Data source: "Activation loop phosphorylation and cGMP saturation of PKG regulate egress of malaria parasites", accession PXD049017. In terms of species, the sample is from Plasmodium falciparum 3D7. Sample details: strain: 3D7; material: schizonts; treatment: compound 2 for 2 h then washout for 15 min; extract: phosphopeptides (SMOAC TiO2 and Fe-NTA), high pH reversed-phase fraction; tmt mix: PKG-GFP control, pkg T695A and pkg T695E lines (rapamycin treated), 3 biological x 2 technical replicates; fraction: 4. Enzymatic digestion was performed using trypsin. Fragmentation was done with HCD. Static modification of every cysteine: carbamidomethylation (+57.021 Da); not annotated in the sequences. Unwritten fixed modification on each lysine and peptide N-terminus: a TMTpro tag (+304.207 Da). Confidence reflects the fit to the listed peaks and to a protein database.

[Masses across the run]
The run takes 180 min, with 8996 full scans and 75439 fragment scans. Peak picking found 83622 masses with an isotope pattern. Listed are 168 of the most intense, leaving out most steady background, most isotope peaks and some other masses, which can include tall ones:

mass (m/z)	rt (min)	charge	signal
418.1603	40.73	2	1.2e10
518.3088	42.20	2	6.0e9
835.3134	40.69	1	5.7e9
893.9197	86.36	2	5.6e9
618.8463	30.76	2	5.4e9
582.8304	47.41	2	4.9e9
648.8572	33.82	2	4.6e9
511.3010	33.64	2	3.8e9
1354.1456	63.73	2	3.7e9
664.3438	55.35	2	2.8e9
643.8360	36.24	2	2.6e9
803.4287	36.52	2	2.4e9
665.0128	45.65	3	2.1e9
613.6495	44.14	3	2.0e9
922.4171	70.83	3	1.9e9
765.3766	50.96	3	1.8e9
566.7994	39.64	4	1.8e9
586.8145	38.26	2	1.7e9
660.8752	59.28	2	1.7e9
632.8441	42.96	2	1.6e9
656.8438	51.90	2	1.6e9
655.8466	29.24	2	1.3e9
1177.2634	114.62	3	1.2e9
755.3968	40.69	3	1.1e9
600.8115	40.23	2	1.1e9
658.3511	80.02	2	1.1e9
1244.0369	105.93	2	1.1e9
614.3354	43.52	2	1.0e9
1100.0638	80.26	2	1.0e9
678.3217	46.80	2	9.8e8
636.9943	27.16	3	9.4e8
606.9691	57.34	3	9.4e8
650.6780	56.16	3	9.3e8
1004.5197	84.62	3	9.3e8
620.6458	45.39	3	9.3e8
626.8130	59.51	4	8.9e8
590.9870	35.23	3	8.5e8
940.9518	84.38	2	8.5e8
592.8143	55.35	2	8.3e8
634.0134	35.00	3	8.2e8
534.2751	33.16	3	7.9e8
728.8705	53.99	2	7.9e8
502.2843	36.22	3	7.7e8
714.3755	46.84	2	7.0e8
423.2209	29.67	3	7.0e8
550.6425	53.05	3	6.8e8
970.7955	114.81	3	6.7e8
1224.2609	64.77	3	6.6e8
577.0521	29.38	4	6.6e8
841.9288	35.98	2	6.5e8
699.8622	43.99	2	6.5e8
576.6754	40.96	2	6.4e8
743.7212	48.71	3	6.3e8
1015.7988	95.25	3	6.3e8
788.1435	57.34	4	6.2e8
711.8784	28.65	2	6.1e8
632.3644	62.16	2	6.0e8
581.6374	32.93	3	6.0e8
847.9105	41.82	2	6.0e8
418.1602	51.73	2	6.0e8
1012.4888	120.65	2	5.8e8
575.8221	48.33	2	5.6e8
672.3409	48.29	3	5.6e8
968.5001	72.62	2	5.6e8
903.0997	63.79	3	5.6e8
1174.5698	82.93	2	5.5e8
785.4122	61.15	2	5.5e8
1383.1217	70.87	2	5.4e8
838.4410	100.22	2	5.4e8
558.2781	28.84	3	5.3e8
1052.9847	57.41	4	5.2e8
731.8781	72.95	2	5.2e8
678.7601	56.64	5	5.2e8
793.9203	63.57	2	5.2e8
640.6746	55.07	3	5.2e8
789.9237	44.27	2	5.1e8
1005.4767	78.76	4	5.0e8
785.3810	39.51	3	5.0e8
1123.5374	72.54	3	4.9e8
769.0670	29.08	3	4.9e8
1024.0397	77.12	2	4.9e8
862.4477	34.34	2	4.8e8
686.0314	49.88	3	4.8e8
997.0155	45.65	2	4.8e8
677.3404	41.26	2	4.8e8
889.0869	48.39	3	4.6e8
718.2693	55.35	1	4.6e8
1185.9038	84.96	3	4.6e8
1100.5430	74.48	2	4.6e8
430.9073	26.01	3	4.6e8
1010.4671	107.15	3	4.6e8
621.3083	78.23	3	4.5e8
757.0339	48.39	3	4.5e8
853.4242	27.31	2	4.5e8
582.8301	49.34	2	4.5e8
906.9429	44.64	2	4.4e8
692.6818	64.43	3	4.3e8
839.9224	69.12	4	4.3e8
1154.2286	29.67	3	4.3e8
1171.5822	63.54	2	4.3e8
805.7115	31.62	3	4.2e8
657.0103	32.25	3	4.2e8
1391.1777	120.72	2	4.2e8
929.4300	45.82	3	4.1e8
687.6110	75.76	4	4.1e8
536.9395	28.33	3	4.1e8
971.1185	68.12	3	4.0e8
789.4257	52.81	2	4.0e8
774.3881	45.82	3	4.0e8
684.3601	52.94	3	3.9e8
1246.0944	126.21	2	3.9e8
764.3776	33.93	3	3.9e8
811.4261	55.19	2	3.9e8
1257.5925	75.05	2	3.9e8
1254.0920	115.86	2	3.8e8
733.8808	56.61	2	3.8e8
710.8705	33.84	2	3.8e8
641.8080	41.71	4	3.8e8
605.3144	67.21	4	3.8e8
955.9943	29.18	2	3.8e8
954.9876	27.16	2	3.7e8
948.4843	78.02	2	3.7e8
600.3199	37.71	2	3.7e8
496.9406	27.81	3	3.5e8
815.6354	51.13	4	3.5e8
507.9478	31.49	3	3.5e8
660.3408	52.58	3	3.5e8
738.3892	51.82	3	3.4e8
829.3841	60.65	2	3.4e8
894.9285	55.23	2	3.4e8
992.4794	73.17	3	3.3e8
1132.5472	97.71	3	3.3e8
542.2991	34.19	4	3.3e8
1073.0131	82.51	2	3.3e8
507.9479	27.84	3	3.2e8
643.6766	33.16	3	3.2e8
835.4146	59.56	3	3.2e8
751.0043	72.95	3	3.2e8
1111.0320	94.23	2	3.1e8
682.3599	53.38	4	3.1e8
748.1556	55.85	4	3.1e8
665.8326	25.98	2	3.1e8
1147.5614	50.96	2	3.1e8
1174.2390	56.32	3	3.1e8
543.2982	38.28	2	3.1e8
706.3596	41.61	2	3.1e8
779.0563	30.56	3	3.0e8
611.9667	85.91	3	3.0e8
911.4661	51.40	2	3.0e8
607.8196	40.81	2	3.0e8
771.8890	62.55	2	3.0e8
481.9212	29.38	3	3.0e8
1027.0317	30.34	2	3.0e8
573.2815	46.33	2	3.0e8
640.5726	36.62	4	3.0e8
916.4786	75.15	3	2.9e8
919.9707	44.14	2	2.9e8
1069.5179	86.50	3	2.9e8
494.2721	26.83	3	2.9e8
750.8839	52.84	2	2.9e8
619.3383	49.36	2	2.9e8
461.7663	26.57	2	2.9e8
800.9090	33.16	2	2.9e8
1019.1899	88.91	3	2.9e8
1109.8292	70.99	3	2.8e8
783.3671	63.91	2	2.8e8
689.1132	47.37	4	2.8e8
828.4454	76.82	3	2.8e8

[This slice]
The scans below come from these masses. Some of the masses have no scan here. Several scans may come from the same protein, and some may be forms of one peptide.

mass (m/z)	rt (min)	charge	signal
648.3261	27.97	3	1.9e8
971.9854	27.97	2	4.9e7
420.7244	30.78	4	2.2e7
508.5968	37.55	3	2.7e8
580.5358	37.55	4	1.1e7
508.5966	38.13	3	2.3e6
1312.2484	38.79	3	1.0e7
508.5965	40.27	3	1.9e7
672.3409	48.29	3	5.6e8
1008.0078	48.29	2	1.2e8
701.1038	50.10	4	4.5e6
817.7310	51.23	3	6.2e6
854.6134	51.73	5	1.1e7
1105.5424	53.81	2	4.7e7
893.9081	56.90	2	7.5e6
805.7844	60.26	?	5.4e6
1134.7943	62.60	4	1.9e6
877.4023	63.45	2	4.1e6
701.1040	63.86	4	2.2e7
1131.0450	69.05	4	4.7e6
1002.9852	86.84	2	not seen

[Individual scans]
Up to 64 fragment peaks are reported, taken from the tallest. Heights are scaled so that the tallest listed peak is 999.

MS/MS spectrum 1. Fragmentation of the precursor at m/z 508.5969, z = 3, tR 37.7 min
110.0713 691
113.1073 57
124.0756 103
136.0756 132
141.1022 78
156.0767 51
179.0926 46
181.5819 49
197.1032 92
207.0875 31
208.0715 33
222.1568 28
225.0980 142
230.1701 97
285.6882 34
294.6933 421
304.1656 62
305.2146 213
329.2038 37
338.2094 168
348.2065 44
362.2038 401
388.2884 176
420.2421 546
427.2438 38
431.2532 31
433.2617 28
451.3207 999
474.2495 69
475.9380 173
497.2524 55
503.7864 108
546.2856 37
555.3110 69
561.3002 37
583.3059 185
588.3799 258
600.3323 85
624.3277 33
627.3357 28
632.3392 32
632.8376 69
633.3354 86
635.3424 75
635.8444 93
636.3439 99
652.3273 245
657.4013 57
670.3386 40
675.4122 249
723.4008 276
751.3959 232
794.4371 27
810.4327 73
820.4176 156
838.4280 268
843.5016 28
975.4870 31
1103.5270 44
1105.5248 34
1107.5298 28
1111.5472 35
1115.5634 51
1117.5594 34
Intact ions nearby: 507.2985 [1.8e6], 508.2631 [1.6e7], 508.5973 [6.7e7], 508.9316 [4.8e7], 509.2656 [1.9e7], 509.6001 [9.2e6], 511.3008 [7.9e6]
Annotation:
Imm-H: 110.0713
Imm-Y: 136.0756
int(SH-CO): 197.1032
int(SH-H2O): 207.0875
int(SH): 225.0980
y2²⁺: 294.6933
cleaved tag: 305.2146
y3-H2O²⁺: 329.2038
y3²⁺: 338.2094
b1: 420.2421
y1: 451.3207
precursor-H3PO4³⁺: 475.9380
y6-H3PO4²⁺: 503.7864
a2: 555.3110
b2: 583.3059
y2: 588.3799
b3-H3PO4: 652.3273
y3-H2O: 657.4013
y3: 675.4122
b4-H3PO4: 751.3959
b5-H3PO4: 838.4280
y5-H3PO4: 843.5016
b6-H3PO4: 975.4870
Sequence: DYS(+79.97)VSHK
Confidence: highly likely, 95%
Lower-ranked matches: none in contention
Protein: Ubiquitin-like protein, putative (PF3D7_0922100, Q8I2T2)

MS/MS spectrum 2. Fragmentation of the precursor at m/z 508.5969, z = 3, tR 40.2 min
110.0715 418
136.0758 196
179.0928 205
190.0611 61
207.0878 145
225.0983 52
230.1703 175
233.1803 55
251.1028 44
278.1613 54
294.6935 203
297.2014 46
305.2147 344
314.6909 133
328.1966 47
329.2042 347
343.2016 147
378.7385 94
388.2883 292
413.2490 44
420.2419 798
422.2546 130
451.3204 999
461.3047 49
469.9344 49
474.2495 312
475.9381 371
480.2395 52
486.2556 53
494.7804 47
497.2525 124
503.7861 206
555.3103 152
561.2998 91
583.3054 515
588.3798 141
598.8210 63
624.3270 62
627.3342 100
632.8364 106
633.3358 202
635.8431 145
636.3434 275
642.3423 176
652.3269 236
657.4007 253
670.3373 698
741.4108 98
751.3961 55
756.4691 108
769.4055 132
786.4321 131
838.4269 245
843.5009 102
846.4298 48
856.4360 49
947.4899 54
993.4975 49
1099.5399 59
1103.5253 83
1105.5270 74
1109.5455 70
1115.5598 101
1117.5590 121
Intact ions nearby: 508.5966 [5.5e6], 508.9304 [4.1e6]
The same precursor as scan 1, but 2 min later. A modification may sit on another residue here, which would move the fragments between the two sites. Shared peaks include that scan's b1, b2, y1, y2 and y2²⁺.
Annotation:
Imm-H: 110.0715
Imm-Y: 136.0758
int(YS): 251.1028
y2²⁺: 294.6935
cleaved tag: 305.2147
y3-H3PO4²⁺: 329.2042
y4-H3PO4²⁺: 378.7385
b1: 420.2419
y5-H3PO4²⁺: 422.2546
y1: 451.3204
precursor-H3PO4³⁺: 475.9381
y6-H3PO4²⁺: 503.7861
a2: 555.3103
b2: 583.3054
y2: 588.3798
a3: 642.3423
b3-H2O: 652.3269
y3-H3PO4: 657.4007
b3: 670.3373
a4: 741.4108
b4-H2O: 751.3961
y4-H3PO4: 756.4691
b4: 769.4055
b5-H3PO4: 838.4269
y5-H3PO4: 843.5009
Sequence: DYSVS(+79.97)HK
Confidence: almost certain, 99%
Lower-ranked matches: none in contention
Protein: Ubiquitin-like protein, putative (PF3D7_0922100, Q8I2T2)

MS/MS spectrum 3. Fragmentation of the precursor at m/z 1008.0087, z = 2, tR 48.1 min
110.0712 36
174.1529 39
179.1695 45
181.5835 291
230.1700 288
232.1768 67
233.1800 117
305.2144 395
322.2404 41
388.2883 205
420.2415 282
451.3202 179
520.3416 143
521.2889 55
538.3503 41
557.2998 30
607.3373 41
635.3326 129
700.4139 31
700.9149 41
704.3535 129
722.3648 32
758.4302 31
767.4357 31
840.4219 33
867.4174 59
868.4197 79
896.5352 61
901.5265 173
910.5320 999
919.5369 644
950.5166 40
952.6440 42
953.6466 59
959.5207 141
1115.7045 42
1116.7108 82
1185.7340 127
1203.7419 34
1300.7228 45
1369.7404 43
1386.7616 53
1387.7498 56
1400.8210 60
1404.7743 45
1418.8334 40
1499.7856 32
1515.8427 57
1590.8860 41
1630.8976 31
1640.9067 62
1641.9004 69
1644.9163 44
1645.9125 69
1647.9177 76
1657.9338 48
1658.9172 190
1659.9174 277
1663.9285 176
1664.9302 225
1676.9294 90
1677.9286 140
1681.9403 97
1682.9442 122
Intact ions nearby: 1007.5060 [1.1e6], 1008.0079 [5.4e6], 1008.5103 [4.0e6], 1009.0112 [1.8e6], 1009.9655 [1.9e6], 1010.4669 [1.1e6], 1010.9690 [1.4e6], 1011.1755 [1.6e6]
Annotation:
cleaved tag: 305.2144
b1: 420.2415
y1: 451.3202
y2-H3PO4: 520.3416
b2: 521.2889
b3: 635.3326
b4-H3PO4: 704.3535
b5-H3PO4: 867.4174
y3-H3PO4: 952.6440
y4-H3PO4: 1115.7045
Sequence: DTNS(+79.97)YKS(+79.97)K
Confidence: highly likely, 90%
Lower-ranked matches: none in contention
Protein: Ubiquitin-like protein, putative (PF3D7_0922100, Q8I2T2)

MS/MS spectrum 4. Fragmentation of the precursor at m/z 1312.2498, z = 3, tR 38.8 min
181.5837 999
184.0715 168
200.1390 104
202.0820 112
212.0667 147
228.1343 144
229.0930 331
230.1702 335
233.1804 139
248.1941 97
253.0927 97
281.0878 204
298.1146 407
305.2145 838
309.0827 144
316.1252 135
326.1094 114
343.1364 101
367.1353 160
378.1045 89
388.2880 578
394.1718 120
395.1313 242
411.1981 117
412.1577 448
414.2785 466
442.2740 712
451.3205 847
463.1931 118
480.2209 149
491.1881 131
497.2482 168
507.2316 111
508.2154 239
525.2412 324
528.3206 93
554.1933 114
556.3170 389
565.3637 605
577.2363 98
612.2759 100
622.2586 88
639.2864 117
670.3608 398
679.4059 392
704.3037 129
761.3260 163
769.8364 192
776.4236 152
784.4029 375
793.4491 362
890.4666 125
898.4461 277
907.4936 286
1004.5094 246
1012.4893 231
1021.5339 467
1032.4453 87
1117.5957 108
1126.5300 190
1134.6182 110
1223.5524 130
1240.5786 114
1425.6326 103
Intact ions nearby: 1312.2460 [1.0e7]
Annotation:
int(NS-H2O): 184.0715
int(NI-CO): 200.1390
int(NS): 202.0820
int(NI): 228.1343
int(NN): 229.0930
int(NSN-H2O): 298.1146
cleaved tag: 305.2145
int(NSN): 316.1252
int(NNN): 343.1364
int(INS(+79.97)): 395.1313
a1: 414.2785
b1: 442.2740
y1: 451.3205
a2: 528.3206
b2: 556.3170
y2: 565.3637
b8-NH3²⁺: 612.2759
b3: 670.3608
y3: 679.4059
y4-NH3: 776.4236
b4: 784.4029
y4: 793.4491
y5-NH3: 890.4666
b5: 898.4461
y5: 907.4936
y6-NH3: 1004.5094
b6: 1012.4893
y6: 1021.5339
y7-NH3: 1117.5957
b7: 1126.5300
y7: 1134.6182
b8-NH3: 1223.5524
b8: 1240.5786
Sequence: HNNNNNNNS(+79.97)NNINSNNINS(+79.97)NNINNNNNK with an M+1 precursor
Confidence: less likely, 30%
Lower-ranked matches: HNNNNNNNS(+79.97)NNINS(+79.97)NNINSNNINNNNNK with an M+1 precursor (less likely, 25%); HNNNNNNNS(+79.97)NN(+0.98)INSNNINS(+79.97)NNINNNNNK (less likely, 15%); HNNNNNNNSNNINS(+79.97)NNINS(+79.97)NNINNNNNK with an M+1 precursor (less likely, 10%); another sequence or form (less likely, 20%)
Protein: E3 SUMO-protein ligase PIAS, putative (PF3D7_1360700, A0A5K1K9G1)

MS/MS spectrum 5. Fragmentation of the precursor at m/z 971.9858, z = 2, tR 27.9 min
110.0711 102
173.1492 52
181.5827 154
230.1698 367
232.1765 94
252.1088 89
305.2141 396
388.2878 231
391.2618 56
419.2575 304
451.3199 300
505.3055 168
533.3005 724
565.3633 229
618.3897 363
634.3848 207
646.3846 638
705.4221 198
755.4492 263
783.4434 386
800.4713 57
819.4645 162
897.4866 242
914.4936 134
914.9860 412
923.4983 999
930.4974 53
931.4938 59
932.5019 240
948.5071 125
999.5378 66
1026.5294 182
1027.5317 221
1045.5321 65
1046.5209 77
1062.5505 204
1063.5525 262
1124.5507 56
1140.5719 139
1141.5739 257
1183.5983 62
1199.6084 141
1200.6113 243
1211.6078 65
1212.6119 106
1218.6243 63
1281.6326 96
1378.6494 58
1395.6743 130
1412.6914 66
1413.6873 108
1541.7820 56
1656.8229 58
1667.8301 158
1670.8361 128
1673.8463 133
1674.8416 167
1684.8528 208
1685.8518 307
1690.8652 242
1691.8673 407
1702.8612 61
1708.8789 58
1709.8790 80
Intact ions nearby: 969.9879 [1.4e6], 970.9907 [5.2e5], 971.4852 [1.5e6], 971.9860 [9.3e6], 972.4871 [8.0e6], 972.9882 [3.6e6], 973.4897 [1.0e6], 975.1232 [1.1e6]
Annotation:
Imm-H: 110.0711
cleaved tag: 305.2141
a1: 391.2618
b1: 419.2575
y1: 451.3199
a2: 505.3055
b2: 533.3005
y2: 565.3633
a3: 618.3897
y3-H3PO4: 634.3848
b3: 646.3846
y4-H3PO4: 705.4221
a4: 755.4492
b4: 783.4434
y5-H3PO4: 819.4645
b5: 897.4866
y6-H3PO4: 948.5071
b6: 1026.5294
b6 iso1: 1027.5317
y7-H3PO4: 1062.5505
y7-H3PO4 iso1: 1063.5525
b7: 1140.5719
y8-H3PO4: 1199.6084
b8: 1211.6078
Sequence: NNLHNENAS(+79.97)NK
Confidence: almost certain, 99%
Lower-ranked matches: none in contention
Protein: Ubiquitin-like protein, putative (PF3D7_0922100, Q8I2T2)

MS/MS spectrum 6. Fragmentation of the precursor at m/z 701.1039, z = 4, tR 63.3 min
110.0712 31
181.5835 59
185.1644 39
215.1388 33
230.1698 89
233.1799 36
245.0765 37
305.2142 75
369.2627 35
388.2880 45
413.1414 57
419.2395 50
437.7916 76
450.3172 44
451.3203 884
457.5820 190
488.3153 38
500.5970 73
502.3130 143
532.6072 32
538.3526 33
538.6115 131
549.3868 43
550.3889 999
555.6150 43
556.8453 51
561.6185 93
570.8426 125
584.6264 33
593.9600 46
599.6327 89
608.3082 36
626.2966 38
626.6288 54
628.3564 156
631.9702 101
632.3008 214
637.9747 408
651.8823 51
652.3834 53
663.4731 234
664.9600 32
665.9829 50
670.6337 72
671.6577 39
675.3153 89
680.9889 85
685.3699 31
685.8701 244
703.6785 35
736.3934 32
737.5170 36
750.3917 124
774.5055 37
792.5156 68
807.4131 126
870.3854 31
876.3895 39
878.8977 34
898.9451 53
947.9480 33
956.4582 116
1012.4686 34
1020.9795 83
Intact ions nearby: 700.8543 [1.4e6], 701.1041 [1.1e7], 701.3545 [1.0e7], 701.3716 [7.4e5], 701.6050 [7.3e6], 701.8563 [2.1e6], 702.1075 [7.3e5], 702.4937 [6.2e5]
Annotation:
Imm-H: 110.0712
int(DE): 245.0765
cleaved tag: 305.2142
b1²⁺: 369.2627
b5³⁺: 419.2395
b2²⁺: 437.7916
y1: 451.3203
b6³⁺: 457.5820
b7³⁺: 500.5970
b3²⁺: 502.3130
b8³⁺: 538.6115
y2: 550.3889
b4²⁺: 570.8426
b5²⁺: 628.3564
y3: 663.4731
b11³⁺: 670.6337
b6²⁺: 685.8701
b1: 737.5170
b7²⁺: 750.3917
y4-H2O: 774.5055
y4: 792.5156
b8²⁺: 807.4131
b10-H3PO4²⁺: 898.9451
b11-H3PO4²⁺: 956.4582
b12-H3PO4²⁺: 1020.9795
Sequence: KHEHDDENS(+79.97)NDEIVK
Confidence: almost certain, 99%
Lower-ranked matches: none in contention
Protein: Small subunit rRNA processing factor, putative (PF3D7_1207100, Q8I5X4)

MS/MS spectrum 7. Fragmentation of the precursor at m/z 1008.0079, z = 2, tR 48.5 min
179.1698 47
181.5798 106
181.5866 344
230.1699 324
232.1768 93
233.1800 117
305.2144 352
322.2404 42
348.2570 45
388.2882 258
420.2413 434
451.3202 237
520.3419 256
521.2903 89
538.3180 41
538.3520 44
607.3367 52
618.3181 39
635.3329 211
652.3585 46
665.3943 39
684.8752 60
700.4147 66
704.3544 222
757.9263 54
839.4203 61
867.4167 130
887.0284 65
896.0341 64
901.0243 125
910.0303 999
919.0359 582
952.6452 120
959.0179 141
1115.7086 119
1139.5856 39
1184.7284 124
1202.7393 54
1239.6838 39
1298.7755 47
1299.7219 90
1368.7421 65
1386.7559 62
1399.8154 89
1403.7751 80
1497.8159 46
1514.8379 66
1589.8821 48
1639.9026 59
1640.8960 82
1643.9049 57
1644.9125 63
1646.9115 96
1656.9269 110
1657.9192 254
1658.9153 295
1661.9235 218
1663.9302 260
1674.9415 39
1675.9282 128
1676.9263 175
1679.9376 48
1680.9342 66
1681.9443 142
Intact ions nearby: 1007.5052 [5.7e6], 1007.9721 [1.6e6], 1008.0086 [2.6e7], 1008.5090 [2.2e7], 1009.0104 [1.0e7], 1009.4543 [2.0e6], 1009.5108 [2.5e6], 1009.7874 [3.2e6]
Same precursor as scan 3 and at about the same time. The peaks in common include that scan's b1, b2, b3 and y1.
Annotation:
cleaved tag: 305.2144
b1: 420.2413
y1: 451.3202
y2-H3PO4: 520.3419
b2: 521.2903
y2: 618.3181
b3: 635.3329
b4-H3PO4: 704.3544
b5-H3PO4: 867.4167
y3-H3PO4: 952.6452
precursor-H3PO4²⁺: 959.0179
y4-H3PO4: 1115.7086
b6-H3PO4: 1299.7219
Sequence: DTNS(+79.97)YKS(+79.97)K
Confidence: almost certain, 99%
Lower-ranked matches: none in contention
Protein: Ubiquitin-like protein, putative (PF3D7_0922100, Q8I2T2)

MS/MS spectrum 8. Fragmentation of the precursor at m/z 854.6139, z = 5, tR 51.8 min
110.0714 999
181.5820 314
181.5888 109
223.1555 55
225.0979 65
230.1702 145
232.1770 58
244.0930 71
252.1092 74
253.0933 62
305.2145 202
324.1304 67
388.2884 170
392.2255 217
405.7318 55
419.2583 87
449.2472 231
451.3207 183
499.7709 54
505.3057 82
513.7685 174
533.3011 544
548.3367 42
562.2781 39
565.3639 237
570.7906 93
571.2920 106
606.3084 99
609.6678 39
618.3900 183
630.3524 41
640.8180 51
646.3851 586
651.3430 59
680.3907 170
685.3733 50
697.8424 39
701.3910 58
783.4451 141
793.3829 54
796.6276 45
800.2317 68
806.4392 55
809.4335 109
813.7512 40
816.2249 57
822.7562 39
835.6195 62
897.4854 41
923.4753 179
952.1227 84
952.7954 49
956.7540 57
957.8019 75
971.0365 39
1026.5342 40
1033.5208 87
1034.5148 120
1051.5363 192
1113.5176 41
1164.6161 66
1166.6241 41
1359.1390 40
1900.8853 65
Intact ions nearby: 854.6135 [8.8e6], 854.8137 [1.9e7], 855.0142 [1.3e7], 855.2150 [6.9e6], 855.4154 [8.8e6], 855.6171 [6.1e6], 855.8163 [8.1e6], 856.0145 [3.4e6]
Against scan 5, the neutral mass is about 2326.08 Da heavier. Recurring here: scan 5's b1, b2, b3, b4, b5, b6, y1 and y2.
Annotation:
Imm-H: 110.0714
int(DH-CO): 225.0979
int(NE): 244.0930
int(HN): 252.1092
int(DH): 253.0933
cleaved tag: 305.2145
int(ADH): 324.1304
b4²⁺: 392.2255
b1: 419.2583
b5²⁺: 449.2472
y1: 451.3207
a2: 505.3057
b6²⁺: 513.7685
b2: 533.3011
y2-NH3: 548.3367
b7-NH3²⁺: 562.2781
y2: 565.3639
b7²⁺: 570.7906
b7²⁺ iso1: 571.2920
b8²⁺: 606.3084
a3: 618.3900
b9-H3PO4²⁺: 640.8180
b3: 646.3851
y8²⁺: 651.3430
y3: 680.3907
b10-H3PO4²⁺: 697.8424
b4: 783.4451
y11-NH3²⁺: 793.3829
y4: 809.4335
b5: 897.4854
y5: 923.4753
b6: 1026.5342
y6-H2O: 1033.5208
y6-NH3: 1034.5148
y6: 1051.5363
y7: 1164.6161
Sequence: NNLHNENAS(+79.97)NKLNENTGNDADHIQNEDNK
Confidence: highly likely, 95%
Lower-ranked matches: none in contention
Protein: Ubiquitin-like protein, putative (PF3D7_0922100, Q8I2T2)

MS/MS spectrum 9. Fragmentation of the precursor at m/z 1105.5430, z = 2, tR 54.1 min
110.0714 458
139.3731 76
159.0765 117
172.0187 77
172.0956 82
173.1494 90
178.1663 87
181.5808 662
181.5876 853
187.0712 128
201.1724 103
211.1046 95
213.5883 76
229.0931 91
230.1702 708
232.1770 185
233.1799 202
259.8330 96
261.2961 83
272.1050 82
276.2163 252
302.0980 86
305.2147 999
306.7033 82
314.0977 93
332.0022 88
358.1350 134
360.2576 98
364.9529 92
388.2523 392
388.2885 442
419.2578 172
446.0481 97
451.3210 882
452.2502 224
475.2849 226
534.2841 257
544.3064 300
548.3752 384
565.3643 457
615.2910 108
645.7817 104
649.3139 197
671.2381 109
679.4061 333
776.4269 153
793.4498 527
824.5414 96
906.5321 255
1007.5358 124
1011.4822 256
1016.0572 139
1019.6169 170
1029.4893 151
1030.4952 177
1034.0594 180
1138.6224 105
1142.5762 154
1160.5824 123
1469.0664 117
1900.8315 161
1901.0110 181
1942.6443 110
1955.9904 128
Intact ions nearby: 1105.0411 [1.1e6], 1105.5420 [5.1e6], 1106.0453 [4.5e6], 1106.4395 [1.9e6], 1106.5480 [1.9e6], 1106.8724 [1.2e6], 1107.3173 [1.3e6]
Annotation:
cleaved tag: 305.2147
int(NNE): 358.1350
y1: 451.3210
b1: 452.2502
b2-CH4SO: 475.2849
y2: 565.3643
y3: 679.4061
y4-NH3: 776.4269
y4: 793.4498
y5: 906.5321
y6: 1019.6169
Sequence: M(+15.99)SS(+79.97)QNNEIINNNK
Confidence: about even, 55%
Lower-ranked matches: M(+15.99)S(+79.97)SQNNEIINNNK (about even, 45%)
The doubt is over which residue is modified.
Protein: Ubiquitin-like protein, putative (PF3D7_0922100, Q8I2T2)

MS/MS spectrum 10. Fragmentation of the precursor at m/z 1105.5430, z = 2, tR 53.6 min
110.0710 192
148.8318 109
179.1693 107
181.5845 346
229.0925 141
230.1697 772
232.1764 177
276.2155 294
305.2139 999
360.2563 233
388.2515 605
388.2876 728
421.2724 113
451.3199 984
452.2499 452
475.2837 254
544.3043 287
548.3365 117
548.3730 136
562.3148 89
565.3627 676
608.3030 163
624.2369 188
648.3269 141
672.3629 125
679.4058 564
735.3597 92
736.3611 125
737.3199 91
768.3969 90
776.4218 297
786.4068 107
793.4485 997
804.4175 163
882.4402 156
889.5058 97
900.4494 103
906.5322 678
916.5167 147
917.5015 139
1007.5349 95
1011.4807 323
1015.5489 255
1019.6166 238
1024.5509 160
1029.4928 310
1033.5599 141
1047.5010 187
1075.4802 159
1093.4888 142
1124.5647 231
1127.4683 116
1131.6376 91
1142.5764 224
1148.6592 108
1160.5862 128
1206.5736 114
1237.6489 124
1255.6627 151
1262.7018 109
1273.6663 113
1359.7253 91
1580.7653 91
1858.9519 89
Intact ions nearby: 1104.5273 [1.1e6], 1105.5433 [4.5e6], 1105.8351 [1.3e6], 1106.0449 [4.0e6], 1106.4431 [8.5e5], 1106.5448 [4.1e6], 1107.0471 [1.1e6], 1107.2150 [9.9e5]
Annotation:
cleaved tag: 305.2139
y1: 451.3199
b1: 452.2499
b2-CH4SO: 475.2837
y2-NH3: 548.3365
y2: 565.3627
b3-H3PO4: 608.3030
y3: 679.4058
b4-H3PO4: 736.3611
y4-NH3: 776.4218
y4: 793.4485
y5-NH3: 889.5058
y5: 906.5322
y6: 1019.6166
b7-H3PO4: 1093.4888
b7-CH4SO: 1127.4683
y7-NH3: 1131.6376
y7: 1148.6592
b8-H3PO4: 1206.5736
y8: 1262.7018
y9-NH3: 1359.7253
Sequence: M(+15.99)SS(+79.97)QNNEIINNNK
Confidence: more likely than not, 75%
Lower-ranked matches: M(+15.99)S(+79.97)SQNNEIINNNK (less likely, 20%)
The doubt is over which residue is modified.
Protein: Ubiquitin-like protein, putative (PF3D7_0922100, Q8I2T2)

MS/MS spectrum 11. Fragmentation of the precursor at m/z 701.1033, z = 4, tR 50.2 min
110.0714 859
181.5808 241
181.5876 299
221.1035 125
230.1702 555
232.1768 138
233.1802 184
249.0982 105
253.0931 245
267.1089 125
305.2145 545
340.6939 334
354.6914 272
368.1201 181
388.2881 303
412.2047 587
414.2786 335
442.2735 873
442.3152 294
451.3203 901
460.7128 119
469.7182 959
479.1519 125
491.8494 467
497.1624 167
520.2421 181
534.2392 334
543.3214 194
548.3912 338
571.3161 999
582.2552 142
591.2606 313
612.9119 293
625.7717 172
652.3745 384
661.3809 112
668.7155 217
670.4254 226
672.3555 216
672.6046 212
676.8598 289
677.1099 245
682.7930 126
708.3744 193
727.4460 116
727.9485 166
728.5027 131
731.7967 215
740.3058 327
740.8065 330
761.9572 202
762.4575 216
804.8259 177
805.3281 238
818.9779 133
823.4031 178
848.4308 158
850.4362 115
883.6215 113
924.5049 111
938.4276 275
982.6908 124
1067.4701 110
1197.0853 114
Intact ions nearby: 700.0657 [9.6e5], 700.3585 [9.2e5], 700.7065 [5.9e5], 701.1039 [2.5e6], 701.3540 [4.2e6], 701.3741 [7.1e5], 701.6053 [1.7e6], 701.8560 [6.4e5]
Annotation:
Imm-H: 110.0714
int(EH-H2O): 249.0982
int(HD): 253.0931
int(EH): 267.1089
cleaved tag: 305.2145
b3²⁺: 354.6914
int(HDD): 368.1201
b4²⁺: 412.2047
a1: 414.2786
b1: 442.2735
y2²⁺: 442.3152
y1: 451.3203
b5-H2O²⁺: 460.7128
b5²⁺: 469.7182
y3²⁺: 491.8494
int(EHDD): 497.1624
b6²⁺: 534.2392
a2: 543.3214
y4²⁺: 548.3912
b2: 571.3161
b7-H2O²⁺: 582.2552
b7²⁺: 591.2606
y5²⁺: 612.9119
b8-H3PO4²⁺: 625.7717
y6²⁺: 670.4254
b9-H3PO4²⁺: 682.7930
b3: 708.3744
y7²⁺: 727.4460
y7²⁺ iso1: 727.9485
b10-H3PO4²⁺: 740.3058
b10-H3PO4²⁺ iso1: 740.8065
y8-H3PO4²⁺: 761.9572
y8-H3PO4²⁺ iso1: 762.4575
b11-H3PO4²⁺: 804.8259
b11-H3PO4²⁺ iso1: 805.3281
y9-H3PO4²⁺: 818.9779
b4: 823.4031
y2: 883.6215
b5: 938.4276
y3: 982.6908
b6: 1067.4701
Sequence: HEHDDENS(+79.97)NDEIVKK
Confidence: almost certain, 99%
Lower-ranked matches: none in contention
Protein: Small subunit rRNA processing factor, putative (PF3D7_1207100, Q8I5X4)

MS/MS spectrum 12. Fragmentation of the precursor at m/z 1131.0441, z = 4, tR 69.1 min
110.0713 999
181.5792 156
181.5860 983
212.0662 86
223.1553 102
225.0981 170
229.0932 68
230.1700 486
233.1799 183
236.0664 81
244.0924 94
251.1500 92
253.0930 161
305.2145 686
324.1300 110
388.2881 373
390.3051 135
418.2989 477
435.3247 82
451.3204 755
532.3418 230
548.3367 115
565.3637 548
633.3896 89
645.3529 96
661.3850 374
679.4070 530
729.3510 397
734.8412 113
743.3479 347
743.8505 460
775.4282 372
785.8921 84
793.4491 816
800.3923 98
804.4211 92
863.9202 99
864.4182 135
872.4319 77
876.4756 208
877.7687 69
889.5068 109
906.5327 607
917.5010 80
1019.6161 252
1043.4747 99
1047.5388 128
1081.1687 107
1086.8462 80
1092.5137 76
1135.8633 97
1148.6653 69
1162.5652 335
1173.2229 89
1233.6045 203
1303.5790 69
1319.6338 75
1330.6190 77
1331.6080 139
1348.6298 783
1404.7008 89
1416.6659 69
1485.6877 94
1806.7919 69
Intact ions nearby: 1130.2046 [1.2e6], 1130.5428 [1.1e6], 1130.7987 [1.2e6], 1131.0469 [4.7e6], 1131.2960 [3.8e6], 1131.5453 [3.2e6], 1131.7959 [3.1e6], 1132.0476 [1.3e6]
Annotation:
Imm-H: 110.0713
int(HI-CO): 223.1553
int(DH-CO): 225.0981
int(NN): 229.0932
int(NE): 244.0924
int(HI): 251.1500
int(DH): 253.0930
cleaved tag: 305.2145
int(ADH): 324.1300
a1: 390.3051
b1: 418.2989
y1: 451.3204
b2: 532.3418
y2-NH3: 548.3367
y2: 565.3637
a3: 633.3896
b3: 661.3850
y3: 679.4070
b11-NH3²⁺: 734.8412
b11²⁺: 743.3479
b11²⁺ iso1: 743.8505
b4: 775.4282
y4: 793.4491
b13²⁺: 863.9202
b13²⁺ iso1: 864.4182
b5: 876.4756
b18³⁺: 877.7687
y5-NH3: 889.5068
y5: 906.5327
y6: 1019.6161
b7: 1047.5388
y7: 1148.6653
b8: 1162.5652
b9: 1233.6045
b10-H2O: 1330.6190
b10-NH3: 1331.6080
b10: 1348.6298
b11: 1485.6877
Sequence: LNENTGNDADHIQNEDNKMS(+79.97)SQNNEIINNNK with an M+1 precursor
Confidence: about even, 40%
Lower-ranked matches: LNENTGNDADHIQNEDNKMSS(+79.97)QNNEIINNNK with an M+1 precursor (less likely, 35%); LNENTGNDADHIQN(+0.98)EDNKMS(+79.97)SQNNEIINNNK (less likely, 5%); LNENTGNDADHIQ(+0.98)NEDNKMS(+79.97)SQNNEIINNNK (less likely, 5%); another sequence or form (less likely, 15%)
Protein: Ubiquitin-like protein, putative (PF3D7_0922100, Q8I2T2)

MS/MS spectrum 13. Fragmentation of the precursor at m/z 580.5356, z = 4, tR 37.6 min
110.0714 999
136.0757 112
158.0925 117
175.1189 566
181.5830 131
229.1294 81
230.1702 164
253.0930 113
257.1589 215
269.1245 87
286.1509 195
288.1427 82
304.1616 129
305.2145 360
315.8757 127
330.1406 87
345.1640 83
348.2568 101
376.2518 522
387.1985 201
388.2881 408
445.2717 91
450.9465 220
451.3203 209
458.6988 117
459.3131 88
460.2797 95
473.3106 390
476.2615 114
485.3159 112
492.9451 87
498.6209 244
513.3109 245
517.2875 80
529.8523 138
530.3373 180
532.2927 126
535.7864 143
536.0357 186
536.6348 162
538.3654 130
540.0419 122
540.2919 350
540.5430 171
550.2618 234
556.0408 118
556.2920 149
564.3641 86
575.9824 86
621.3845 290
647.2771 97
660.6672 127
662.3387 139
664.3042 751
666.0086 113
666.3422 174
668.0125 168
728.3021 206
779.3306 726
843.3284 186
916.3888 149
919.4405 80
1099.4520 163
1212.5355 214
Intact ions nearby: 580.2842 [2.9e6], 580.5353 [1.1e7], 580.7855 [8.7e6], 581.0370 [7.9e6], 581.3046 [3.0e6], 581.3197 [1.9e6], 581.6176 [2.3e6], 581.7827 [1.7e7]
Annotation:
Imm-H: 110.0714
Imm-Y: 136.0757
y1-NH3: 158.0925
y1: 175.1189
b2²⁺: 257.1589
y2-H2O: 286.1509
y2: 304.1616
cleaved tag: 305.2145
b3³⁺: 315.8757
a1: 348.2568
b1: 376.2518
y3-CH4SO: 387.1985
b3²⁺: 473.3106
a2: 485.3159
b2: 513.3109
b4²⁺: 529.8523
y4-CH4SO: 550.2618
precursor-H3PO4⁴⁺: 556.0408
precursor-H3PO4⁴⁺ iso1: 556.2920
b5-H3PO4²⁺: 564.3641
b6-H3PO4²⁺: 621.3845
y5-CH4SO: 664.3042
y5: 728.3021
y6-CH4SO: 779.3306
y6: 843.3284
y7-CH4SO: 916.3888
Sequence: AHKLS(+79.97)NHDNYM(+15.99)ER
Confidence: almost certain, 99%
Lower-ranked matches: none in contention
Protein: Ubiquitin-like protein, putative (PF3D7_0922100, Q8I2T2)

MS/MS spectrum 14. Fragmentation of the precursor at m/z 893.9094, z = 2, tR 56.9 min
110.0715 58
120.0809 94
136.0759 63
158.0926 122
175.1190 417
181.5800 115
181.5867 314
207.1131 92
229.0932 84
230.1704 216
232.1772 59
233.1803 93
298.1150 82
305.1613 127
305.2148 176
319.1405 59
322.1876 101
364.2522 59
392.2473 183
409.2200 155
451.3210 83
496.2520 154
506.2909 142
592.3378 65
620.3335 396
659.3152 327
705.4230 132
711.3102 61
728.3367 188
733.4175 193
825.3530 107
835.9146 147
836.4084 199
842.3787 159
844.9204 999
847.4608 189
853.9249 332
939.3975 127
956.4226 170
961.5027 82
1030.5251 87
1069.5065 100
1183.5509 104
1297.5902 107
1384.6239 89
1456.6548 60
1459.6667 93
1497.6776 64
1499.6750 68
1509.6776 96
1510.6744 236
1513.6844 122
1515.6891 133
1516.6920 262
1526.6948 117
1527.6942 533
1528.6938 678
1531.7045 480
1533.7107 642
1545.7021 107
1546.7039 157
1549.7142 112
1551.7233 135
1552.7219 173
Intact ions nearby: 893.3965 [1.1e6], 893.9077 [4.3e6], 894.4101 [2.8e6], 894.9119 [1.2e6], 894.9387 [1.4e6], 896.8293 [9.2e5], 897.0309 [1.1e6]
Annotation:
Imm-F: 120.0809
Imm-Y: 136.0759
y1-NH3: 158.0926
y1: 175.1190
int(NN): 229.0932
y2-NH3: 305.1613
cleaved tag: 305.2148
y2: 322.1876
a1: 364.2522
b1: 392.2473
y3: 409.2200
y4: 496.2520
b2: 506.2909
a3: 592.3378
b3: 620.3335
y5: 659.3152
a4: 705.4230
y6-H3PO4: 728.3367
b4: 733.4175
y7-H3PO4: 842.3787
precursor-H3PO4²⁺: 844.9204
b5: 847.4608
y8-H3PO4: 956.4226
b6: 961.5027
b7-H3PO4: 1030.5251
y9-H3PO4: 1069.5065
y10-H3PO4: 1183.5509
y11-H3PO4: 1297.5902
Sequence: SNNINNS(+79.97)YSSFR
Confidence: almost certain, 99%
Lower-ranked matches: none in contention
Protein: E3 SUMO-protein ligase PIAS, putative (PF3D7_1360700, A0A5K1K9G1)

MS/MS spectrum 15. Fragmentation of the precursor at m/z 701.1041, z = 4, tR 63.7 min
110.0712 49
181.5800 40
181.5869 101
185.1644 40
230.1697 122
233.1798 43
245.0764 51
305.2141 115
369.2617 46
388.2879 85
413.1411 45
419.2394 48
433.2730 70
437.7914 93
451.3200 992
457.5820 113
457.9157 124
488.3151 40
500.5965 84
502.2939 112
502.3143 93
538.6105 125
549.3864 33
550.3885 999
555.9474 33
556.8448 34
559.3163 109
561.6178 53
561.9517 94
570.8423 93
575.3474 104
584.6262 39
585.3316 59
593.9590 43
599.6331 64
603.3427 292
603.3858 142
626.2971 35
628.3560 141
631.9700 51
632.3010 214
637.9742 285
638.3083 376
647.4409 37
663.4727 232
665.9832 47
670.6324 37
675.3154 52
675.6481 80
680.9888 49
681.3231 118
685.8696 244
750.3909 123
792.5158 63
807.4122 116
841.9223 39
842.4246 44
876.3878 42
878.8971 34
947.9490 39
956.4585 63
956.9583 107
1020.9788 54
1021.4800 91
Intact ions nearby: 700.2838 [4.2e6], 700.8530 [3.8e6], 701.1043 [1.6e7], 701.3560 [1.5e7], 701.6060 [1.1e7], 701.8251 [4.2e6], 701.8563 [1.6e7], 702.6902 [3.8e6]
Same precursor as scan 6 and at about the same time. Shared peaks include that scan's b7³⁺, b8²⁺, b8³⁺, b11³⁺, y1, y2, y3 and y4.
Annotation:
Imm-H: 110.0712
int(DE): 245.0764
cleaved tag: 305.2141
b1²⁺: 369.2617
b5³⁺: 419.2394
b2²⁺: 437.7914
y1: 451.3200
b6³⁺: 457.5820
b6³⁺ iso1: 457.9157
b7³⁺: 500.5965
y6-H2O²⁺: 502.2939
b3²⁺: 502.3143
b8³⁺: 538.6105
y2: 550.3885
b4²⁺: 570.8423
b5²⁺: 628.3560
y3: 663.4727
b11³⁺: 670.6324
b6²⁺: 685.8696
b7²⁺: 750.3909
y4: 792.5158
b8²⁺: 807.4122
b9-H3PO4²⁺: 841.9223
b9-H3PO4²⁺ iso1: 842.4246
b11-H3PO4²⁺: 956.4585
b11-H3PO4²⁺ iso1: 956.9583
b12-H3PO4²⁺: 1020.9788
b12-H3PO4²⁺ iso1: 1021.4800
Sequence: KHEHDDENS(+79.97)NDEIVK
Confidence: almost certain, 99%
Lower-ranked matches: none in contention
Protein: Small subunit rRNA processing factor, putative (PF3D7_1207100, Q8I5X4)

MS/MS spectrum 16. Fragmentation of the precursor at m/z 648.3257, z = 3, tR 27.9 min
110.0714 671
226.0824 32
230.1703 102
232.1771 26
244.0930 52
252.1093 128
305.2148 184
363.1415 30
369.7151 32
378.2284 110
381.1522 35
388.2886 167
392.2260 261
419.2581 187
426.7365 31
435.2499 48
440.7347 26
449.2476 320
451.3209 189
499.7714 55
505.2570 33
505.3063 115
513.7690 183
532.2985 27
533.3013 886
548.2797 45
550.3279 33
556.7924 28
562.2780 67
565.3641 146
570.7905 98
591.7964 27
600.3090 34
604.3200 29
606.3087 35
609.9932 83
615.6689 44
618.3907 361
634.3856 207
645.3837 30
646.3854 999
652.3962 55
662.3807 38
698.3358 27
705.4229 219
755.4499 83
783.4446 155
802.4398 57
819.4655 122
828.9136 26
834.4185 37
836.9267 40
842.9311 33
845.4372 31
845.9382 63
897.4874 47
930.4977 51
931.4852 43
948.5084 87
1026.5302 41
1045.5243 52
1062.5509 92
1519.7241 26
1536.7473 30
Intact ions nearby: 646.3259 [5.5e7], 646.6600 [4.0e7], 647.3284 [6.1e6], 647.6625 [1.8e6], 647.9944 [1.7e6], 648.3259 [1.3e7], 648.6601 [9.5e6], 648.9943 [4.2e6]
Same neutral mass as scan 5, at another charge and at about the same time. Shared peaks include scan 5's b1, b2, b3, b4, b5, b6, y1 and y2.
Annotation:
Imm-H: 110.0714
int(NE-H2O): 226.0824
int(NE): 244.0930
int(HN): 252.1093
cleaved tag: 305.2148
int(HNE-H2O): 363.1415
int(HNE): 381.1522
b4²⁺: 392.2260
b1: 419.2581
b5-NH3²⁺: 440.7347
b5²⁺: 449.2476
y1: 451.3209
b6-NH3²⁺: 505.2570
a2: 505.3063
b6²⁺: 513.7690
b2: 533.3013
b7-NH3²⁺: 562.2780
y2: 565.3641
b7²⁺: 570.7905
y8-H3PO4²⁺: 600.3090
b8²⁺: 606.3087
precursor-H3PO4³⁺: 615.6689
a3: 618.3907
y3-H3PO4: 634.3856
b3: 646.3854
y4-H3PO4: 705.4229
a4: 755.4499
b4: 783.4446
y5-H3PO4: 819.4655
b5: 897.4874
y6-H3PO4: 948.5084
b6: 1026.5302
y7-H3PO4: 1062.5509
Sequence: NNLHNENAS(+79.97)NK
Confidence: almost certain, 99%
Lower-ranked matches: none in contention
Protein: Ubiquitin-like protein, putative (PF3D7_0922100, Q8I2T2)

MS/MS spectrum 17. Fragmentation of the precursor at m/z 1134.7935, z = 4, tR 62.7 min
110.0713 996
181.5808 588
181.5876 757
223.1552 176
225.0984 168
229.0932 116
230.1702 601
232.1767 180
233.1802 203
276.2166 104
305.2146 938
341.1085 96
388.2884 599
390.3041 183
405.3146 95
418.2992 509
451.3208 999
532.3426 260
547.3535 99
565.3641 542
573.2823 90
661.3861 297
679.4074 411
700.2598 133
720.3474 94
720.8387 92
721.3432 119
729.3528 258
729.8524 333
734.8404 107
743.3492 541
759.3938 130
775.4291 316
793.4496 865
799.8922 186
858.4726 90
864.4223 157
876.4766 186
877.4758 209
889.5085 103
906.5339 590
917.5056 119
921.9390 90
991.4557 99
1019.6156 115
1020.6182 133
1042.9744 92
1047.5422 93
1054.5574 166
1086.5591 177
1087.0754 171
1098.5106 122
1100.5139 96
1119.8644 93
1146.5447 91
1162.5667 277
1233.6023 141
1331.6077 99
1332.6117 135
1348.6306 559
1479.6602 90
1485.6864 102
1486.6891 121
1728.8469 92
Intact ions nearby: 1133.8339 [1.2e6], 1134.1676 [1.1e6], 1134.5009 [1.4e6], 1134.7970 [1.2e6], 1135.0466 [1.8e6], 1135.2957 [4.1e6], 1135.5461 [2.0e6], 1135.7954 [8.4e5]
Annotation:
Imm-H: 110.0713
int(NN): 229.0932
cleaved tag: 305.2146
a1: 390.3041
b1: 418.2992
y1: 451.3208
b2: 532.3426
y2-H2O: 547.3535
y2: 565.3641
b3: 661.3861
y3: 679.4074
b11-NH3²⁺: 734.8404
b11²⁺: 743.3492
b4: 775.4291
y4: 793.4496
b12²⁺: 799.8922
b5-H2O: 858.4726
b5: 876.4766
b5 iso1: 877.4758
y5-NH3: 889.5085
y5: 906.5339
y6: 1019.6156
y6 iso1: 1020.6182
b16²⁺: 1042.9744
b7: 1047.5422
b8: 1162.5667
b9: 1233.6023
b10-NH3: 1331.6077
b10-NH3 iso1: 1332.6117
b10: 1348.6306
b11: 1485.6864
b11 iso1: 1486.6891
Sequence: LNENTGNDADHIQNEDNKM(+15.99)S(+79.97)SQNNEIINNNK
Confidence: about even, 50%
Lower-ranked matches: LNENTGNDADHIQNEDNKM(+15.99)SS(+79.97)QNNEIINNNK (about even, 50%)
The doubt is over which residue is modified.
Protein: Ubiquitin-like protein, putative (PF3D7_0922100, Q8I2T2)

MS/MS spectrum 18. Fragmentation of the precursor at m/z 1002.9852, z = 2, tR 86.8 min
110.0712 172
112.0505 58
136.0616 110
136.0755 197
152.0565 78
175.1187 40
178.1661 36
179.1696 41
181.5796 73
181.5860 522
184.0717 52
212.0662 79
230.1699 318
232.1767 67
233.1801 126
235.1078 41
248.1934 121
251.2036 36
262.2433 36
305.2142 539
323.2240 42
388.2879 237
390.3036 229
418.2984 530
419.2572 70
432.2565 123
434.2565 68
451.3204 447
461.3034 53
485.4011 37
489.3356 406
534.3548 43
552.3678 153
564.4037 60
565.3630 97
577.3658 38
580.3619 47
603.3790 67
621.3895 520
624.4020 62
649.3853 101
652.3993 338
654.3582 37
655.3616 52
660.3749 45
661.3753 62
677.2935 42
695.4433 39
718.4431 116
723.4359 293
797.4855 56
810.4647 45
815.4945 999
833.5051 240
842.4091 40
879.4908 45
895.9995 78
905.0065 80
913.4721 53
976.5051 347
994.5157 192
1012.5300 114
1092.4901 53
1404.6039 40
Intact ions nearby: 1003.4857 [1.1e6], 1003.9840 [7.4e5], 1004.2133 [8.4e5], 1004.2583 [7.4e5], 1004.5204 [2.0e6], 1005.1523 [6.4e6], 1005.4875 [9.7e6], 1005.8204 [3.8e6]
Annotation:
Imm-Y: 136.0755
int(AY): 235.1078
cleaved tag: 305.2142
a1: 390.3036
b1: 418.2984
y1: 451.3204
b2: 489.3356
y2-H2O: 534.3548
y2: 552.3678
y3-H3PO4: 621.3895
a3: 624.4020
b3: 652.3993
y9²⁺: 677.2935
a4: 695.4433
y4-H3PO4: 718.4431
b4: 723.4359
b5: 810.4647
y5-H3PO4: 815.4945
b6-H3PO4: 879.4908
y5: 913.4721
b7-H3PO4: 994.5157
b7: 1092.4901
Sequence: LAYASS(+79.97)DPPS(+79.97)TK
Confidence: highly likely, 90%
Lower-ranked matches: LAYASS(+79.97)DPPST(+79.97)K (less likely, 5%)
The doubt is over which residue is modified.
Protein: E3 SUMO-protein ligase PIAS, putative (PF3D7_1360700, A0A5K1K9G1)

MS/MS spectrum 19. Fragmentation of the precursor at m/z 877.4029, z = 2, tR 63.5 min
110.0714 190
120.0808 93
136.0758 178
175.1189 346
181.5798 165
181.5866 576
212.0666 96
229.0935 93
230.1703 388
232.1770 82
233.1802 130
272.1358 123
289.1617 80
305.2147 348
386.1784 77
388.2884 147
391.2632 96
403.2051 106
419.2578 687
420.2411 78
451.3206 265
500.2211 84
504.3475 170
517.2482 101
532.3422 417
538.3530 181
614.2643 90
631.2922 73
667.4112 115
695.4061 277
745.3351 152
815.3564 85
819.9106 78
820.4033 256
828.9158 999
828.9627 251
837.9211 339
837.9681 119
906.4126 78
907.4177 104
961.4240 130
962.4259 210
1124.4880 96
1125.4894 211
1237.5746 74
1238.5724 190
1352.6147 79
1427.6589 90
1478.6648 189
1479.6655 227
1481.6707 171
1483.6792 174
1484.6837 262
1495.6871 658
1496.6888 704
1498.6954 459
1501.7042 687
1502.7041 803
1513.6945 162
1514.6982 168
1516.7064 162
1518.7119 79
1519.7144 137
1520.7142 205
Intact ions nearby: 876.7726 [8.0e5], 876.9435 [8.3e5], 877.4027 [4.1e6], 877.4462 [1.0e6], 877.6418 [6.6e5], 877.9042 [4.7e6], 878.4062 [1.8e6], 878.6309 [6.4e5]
Annotation:
Imm-F: 120.0808
Imm-Y: 136.0758
y1: 175.1189
y2-NH3: 272.1358
y2: 289.1617
cleaved tag: 305.2147
y3-NH3: 386.1784
a1: 391.2632
y3: 403.2051
b1: 419.2578
y4-NH3: 500.2211
a2: 504.3475
y4: 517.2482
b2: 532.3422
y5-NH3: 614.2643
y5: 631.2922
a3: 667.4112
b3: 695.4061
y6: 745.3351
y8-H3PO4: 961.4240
y9-H3PO4: 1124.4880
Sequence: NLYFS(+79.97)NNNNNR
Confidence: almost certain, 99%
Lower-ranked matches: none in contention
Protein: Ubiquitin-like protein, putative (PF3D7_0922100, Q8I2T2)

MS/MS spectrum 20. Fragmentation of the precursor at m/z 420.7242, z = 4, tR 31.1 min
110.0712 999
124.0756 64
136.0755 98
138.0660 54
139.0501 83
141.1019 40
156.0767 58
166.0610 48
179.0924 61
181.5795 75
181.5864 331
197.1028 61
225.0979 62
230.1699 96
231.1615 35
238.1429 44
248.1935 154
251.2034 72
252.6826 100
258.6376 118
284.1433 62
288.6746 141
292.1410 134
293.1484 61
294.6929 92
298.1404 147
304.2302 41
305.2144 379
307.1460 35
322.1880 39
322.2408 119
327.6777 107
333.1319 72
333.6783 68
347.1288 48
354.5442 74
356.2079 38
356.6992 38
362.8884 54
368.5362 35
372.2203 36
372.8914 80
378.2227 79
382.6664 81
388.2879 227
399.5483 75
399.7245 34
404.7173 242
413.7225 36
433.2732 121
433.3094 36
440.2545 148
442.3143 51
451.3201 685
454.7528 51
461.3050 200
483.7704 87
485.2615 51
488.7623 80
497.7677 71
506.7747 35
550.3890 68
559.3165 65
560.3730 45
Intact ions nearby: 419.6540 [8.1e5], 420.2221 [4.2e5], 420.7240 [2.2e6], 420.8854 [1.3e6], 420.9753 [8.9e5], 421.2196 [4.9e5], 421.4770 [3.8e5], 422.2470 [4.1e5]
Annotation:
Imm-H: 110.0712
Imm-Y: 136.0755
b1²⁺: 231.1615
b2²⁺: 288.6746
y2²⁺: 294.6929
cleaved tag: 305.2144
b4-H3PO4²⁺: 404.7173
y1-H2O: 433.3094
y1: 451.3201
b6-H3PO4²⁺: 497.7677
b2-NH3: 559.3165
Sequence: RDYS(+79.97)VSHK
Confidence: more likely than not, 80%
Lower-ranked matches: RDYSVS(+79.97)HK (less likely, 15%)
The doubt is over which residue is modified.
Protein: Ubiquitin-like protein, putative (PF3D7_0922100, Q8I2T2)

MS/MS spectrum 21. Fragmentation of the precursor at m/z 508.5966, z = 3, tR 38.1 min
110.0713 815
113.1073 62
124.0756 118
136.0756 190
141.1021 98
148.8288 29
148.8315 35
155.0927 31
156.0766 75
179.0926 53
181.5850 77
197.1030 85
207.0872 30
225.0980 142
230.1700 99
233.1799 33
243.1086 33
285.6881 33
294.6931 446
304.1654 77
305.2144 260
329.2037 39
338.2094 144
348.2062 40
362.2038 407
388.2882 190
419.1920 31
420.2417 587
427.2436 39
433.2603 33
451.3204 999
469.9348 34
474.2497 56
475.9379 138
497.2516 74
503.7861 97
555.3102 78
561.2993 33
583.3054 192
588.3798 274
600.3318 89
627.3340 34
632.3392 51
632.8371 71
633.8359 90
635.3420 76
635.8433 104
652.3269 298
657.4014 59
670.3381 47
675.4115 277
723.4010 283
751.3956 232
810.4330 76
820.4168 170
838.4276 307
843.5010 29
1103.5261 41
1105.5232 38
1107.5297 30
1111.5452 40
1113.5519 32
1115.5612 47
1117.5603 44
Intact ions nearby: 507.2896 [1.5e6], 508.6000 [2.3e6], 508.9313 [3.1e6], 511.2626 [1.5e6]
Same precursor as scan 1 and at about the same time. Recurring here: that scan's b1, b2, y1, y2, y2²⁺, y3 and y3²⁺.
Annotation:
Imm-H: 110.0713
Imm-Y: 136.0756
int(SH-CO): 197.1030
int(SH-H2O): 207.0872
int(SH): 225.0980
y2²⁺: 294.6931
cleaved tag: 305.2144
y3-H2O²⁺: 329.2037
y3²⁺: 338.2094
b1: 420.2417
y1: 451.3204
precursor-H3PO4³⁺: 475.9379
y6-H3PO4²⁺: 503.7861
a2: 555.3102
b2: 583.3054
y2: 588.3798
b3-H3PO4: 652.3269
y3-H2O: 657.4014
y3: 675.4115
b4-H3PO4: 751.3956
b5-H3PO4: 838.4276
y5-H3PO4: 843.5010
Sequence: DYS(+79.97)VSHK
Confidence: highly likely, 90%
Lower-ranked matches: none in contention
Protein: Ubiquitin-like protein, putative (PF3D7_0922100, Q8I2T2)

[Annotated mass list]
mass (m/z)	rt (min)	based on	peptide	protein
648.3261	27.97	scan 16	NNLHNENAS(+79.97)NK	Ubiquitin-like protein, putative (Q8I2T2)
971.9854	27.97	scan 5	NNLHNENAS(+79.97)NK	Ubiquitin-like protein, putative (Q8I2T2)
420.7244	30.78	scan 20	RDYS(+79.97)VSHK (site uncertain)	Ubiquitin-like protein, putative (Q8I2T2)
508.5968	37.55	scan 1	DYS(+79.97)VSHK	Ubiquitin-like protein, putative (Q8I2T2)
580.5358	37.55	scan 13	AHKLS(+79.97)NHDNYM(+15.99)ER	Ubiquitin-like protein, putative (Q8I2T2)
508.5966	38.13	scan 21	DYS(+79.97)VSHK	Ubiquitin-like protein, putative (Q8I2T2)
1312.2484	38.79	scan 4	HNNNNNNNS(+79.97)NNINSNNINS(+79.97)NNINNNNNK with an M+1 precursor (modification uncertain)	E3 SUMO-protein ligase PIAS, putative (A0A5K1K9G1)
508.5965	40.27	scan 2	DYSVS(+79.97)HK	Ubiquitin-like protein, putative (Q8I2T2)
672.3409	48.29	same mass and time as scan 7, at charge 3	DTNS(+79.97)YKS(+79.97)K	Ubiquitin-like protein, putative (Q8I2T2)
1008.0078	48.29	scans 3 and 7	DTNS(+79.97)YKS(+79.97)K	Ubiquitin-like protein, putative (Q8I2T2)
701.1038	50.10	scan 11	HEHDDENS(+79.97)NDEIVKK	Small subunit rRNA processing factor, putative (Q8I5X4)
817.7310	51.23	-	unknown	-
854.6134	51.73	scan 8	NNLHNENAS(+79.97)NKLNENTGNDADHIQNEDNK	Ubiquitin-like protein, putative (Q8I2T2)
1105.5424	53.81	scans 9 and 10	M(+15.99)SS(+79.97)QNNEIINNNK (site uncertain)	Ubiquitin-like protein, putative (Q8I2T2)
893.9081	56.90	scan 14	SNNINNS(+79.97)YSSFR	E3 SUMO-protein ligase PIAS, putative (A0A5K1K9G1)
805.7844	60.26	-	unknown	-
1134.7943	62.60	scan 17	LNENTGNDADHIQNEDNKM(+15.99)S(+79.97)SQNNEIINNNK (site uncertain)	Ubiquitin-like protein, putative (Q8I2T2)
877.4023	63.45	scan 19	NLYFS(+79.97)NNNNNR	Ubiquitin-like protein, putative (Q8I2T2)
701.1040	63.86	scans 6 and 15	KHEHDDENS(+79.97)NDEIVK	Small subunit rRNA processing factor, putative (Q8I5X4)
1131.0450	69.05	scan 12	LNENTGNDADHIQNEDNKMS(+79.97)SQNNEIINNNK with an M+1 precursor (modification uncertain)	Ubiquitin-like protein, putative (Q8I2T2)
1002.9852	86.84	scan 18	LAYASS(+79.97)DPPS(+79.97)TK (site uncertain)	E3 SUMO-protein ligase PIAS, putative (A0A5K1K9G1)

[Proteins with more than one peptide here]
- Scans 1, 2, 3, 5, 7, 8, 9, 10, 12, 13, 16, 17, 19, 20 and 21: 9 peptides of Ubiquitin-like protein, putative (PF3D7_0922100, Q8I2T2). These scans cover residues 942-952, 1070-1077, 1097-1109, 1196-1203 and 1224-1265 of its 1542 residues.
- Scans 4, 14 and 18: 3 peptides of E3 SUMO-protein ligase PIAS, putative (PF3D7_1360700, A0A5K1K9G1). These scans cover residues 112-123, 1022-1033 and 1053-1080 of its 1130 residues.
- Scans 6, 11 and 15: 2 peptides of Small subunit rRNA processing factor, putative (PF3D7_1207100, Q8I5X4). These scans cover residues 29-44 of its 840 residues.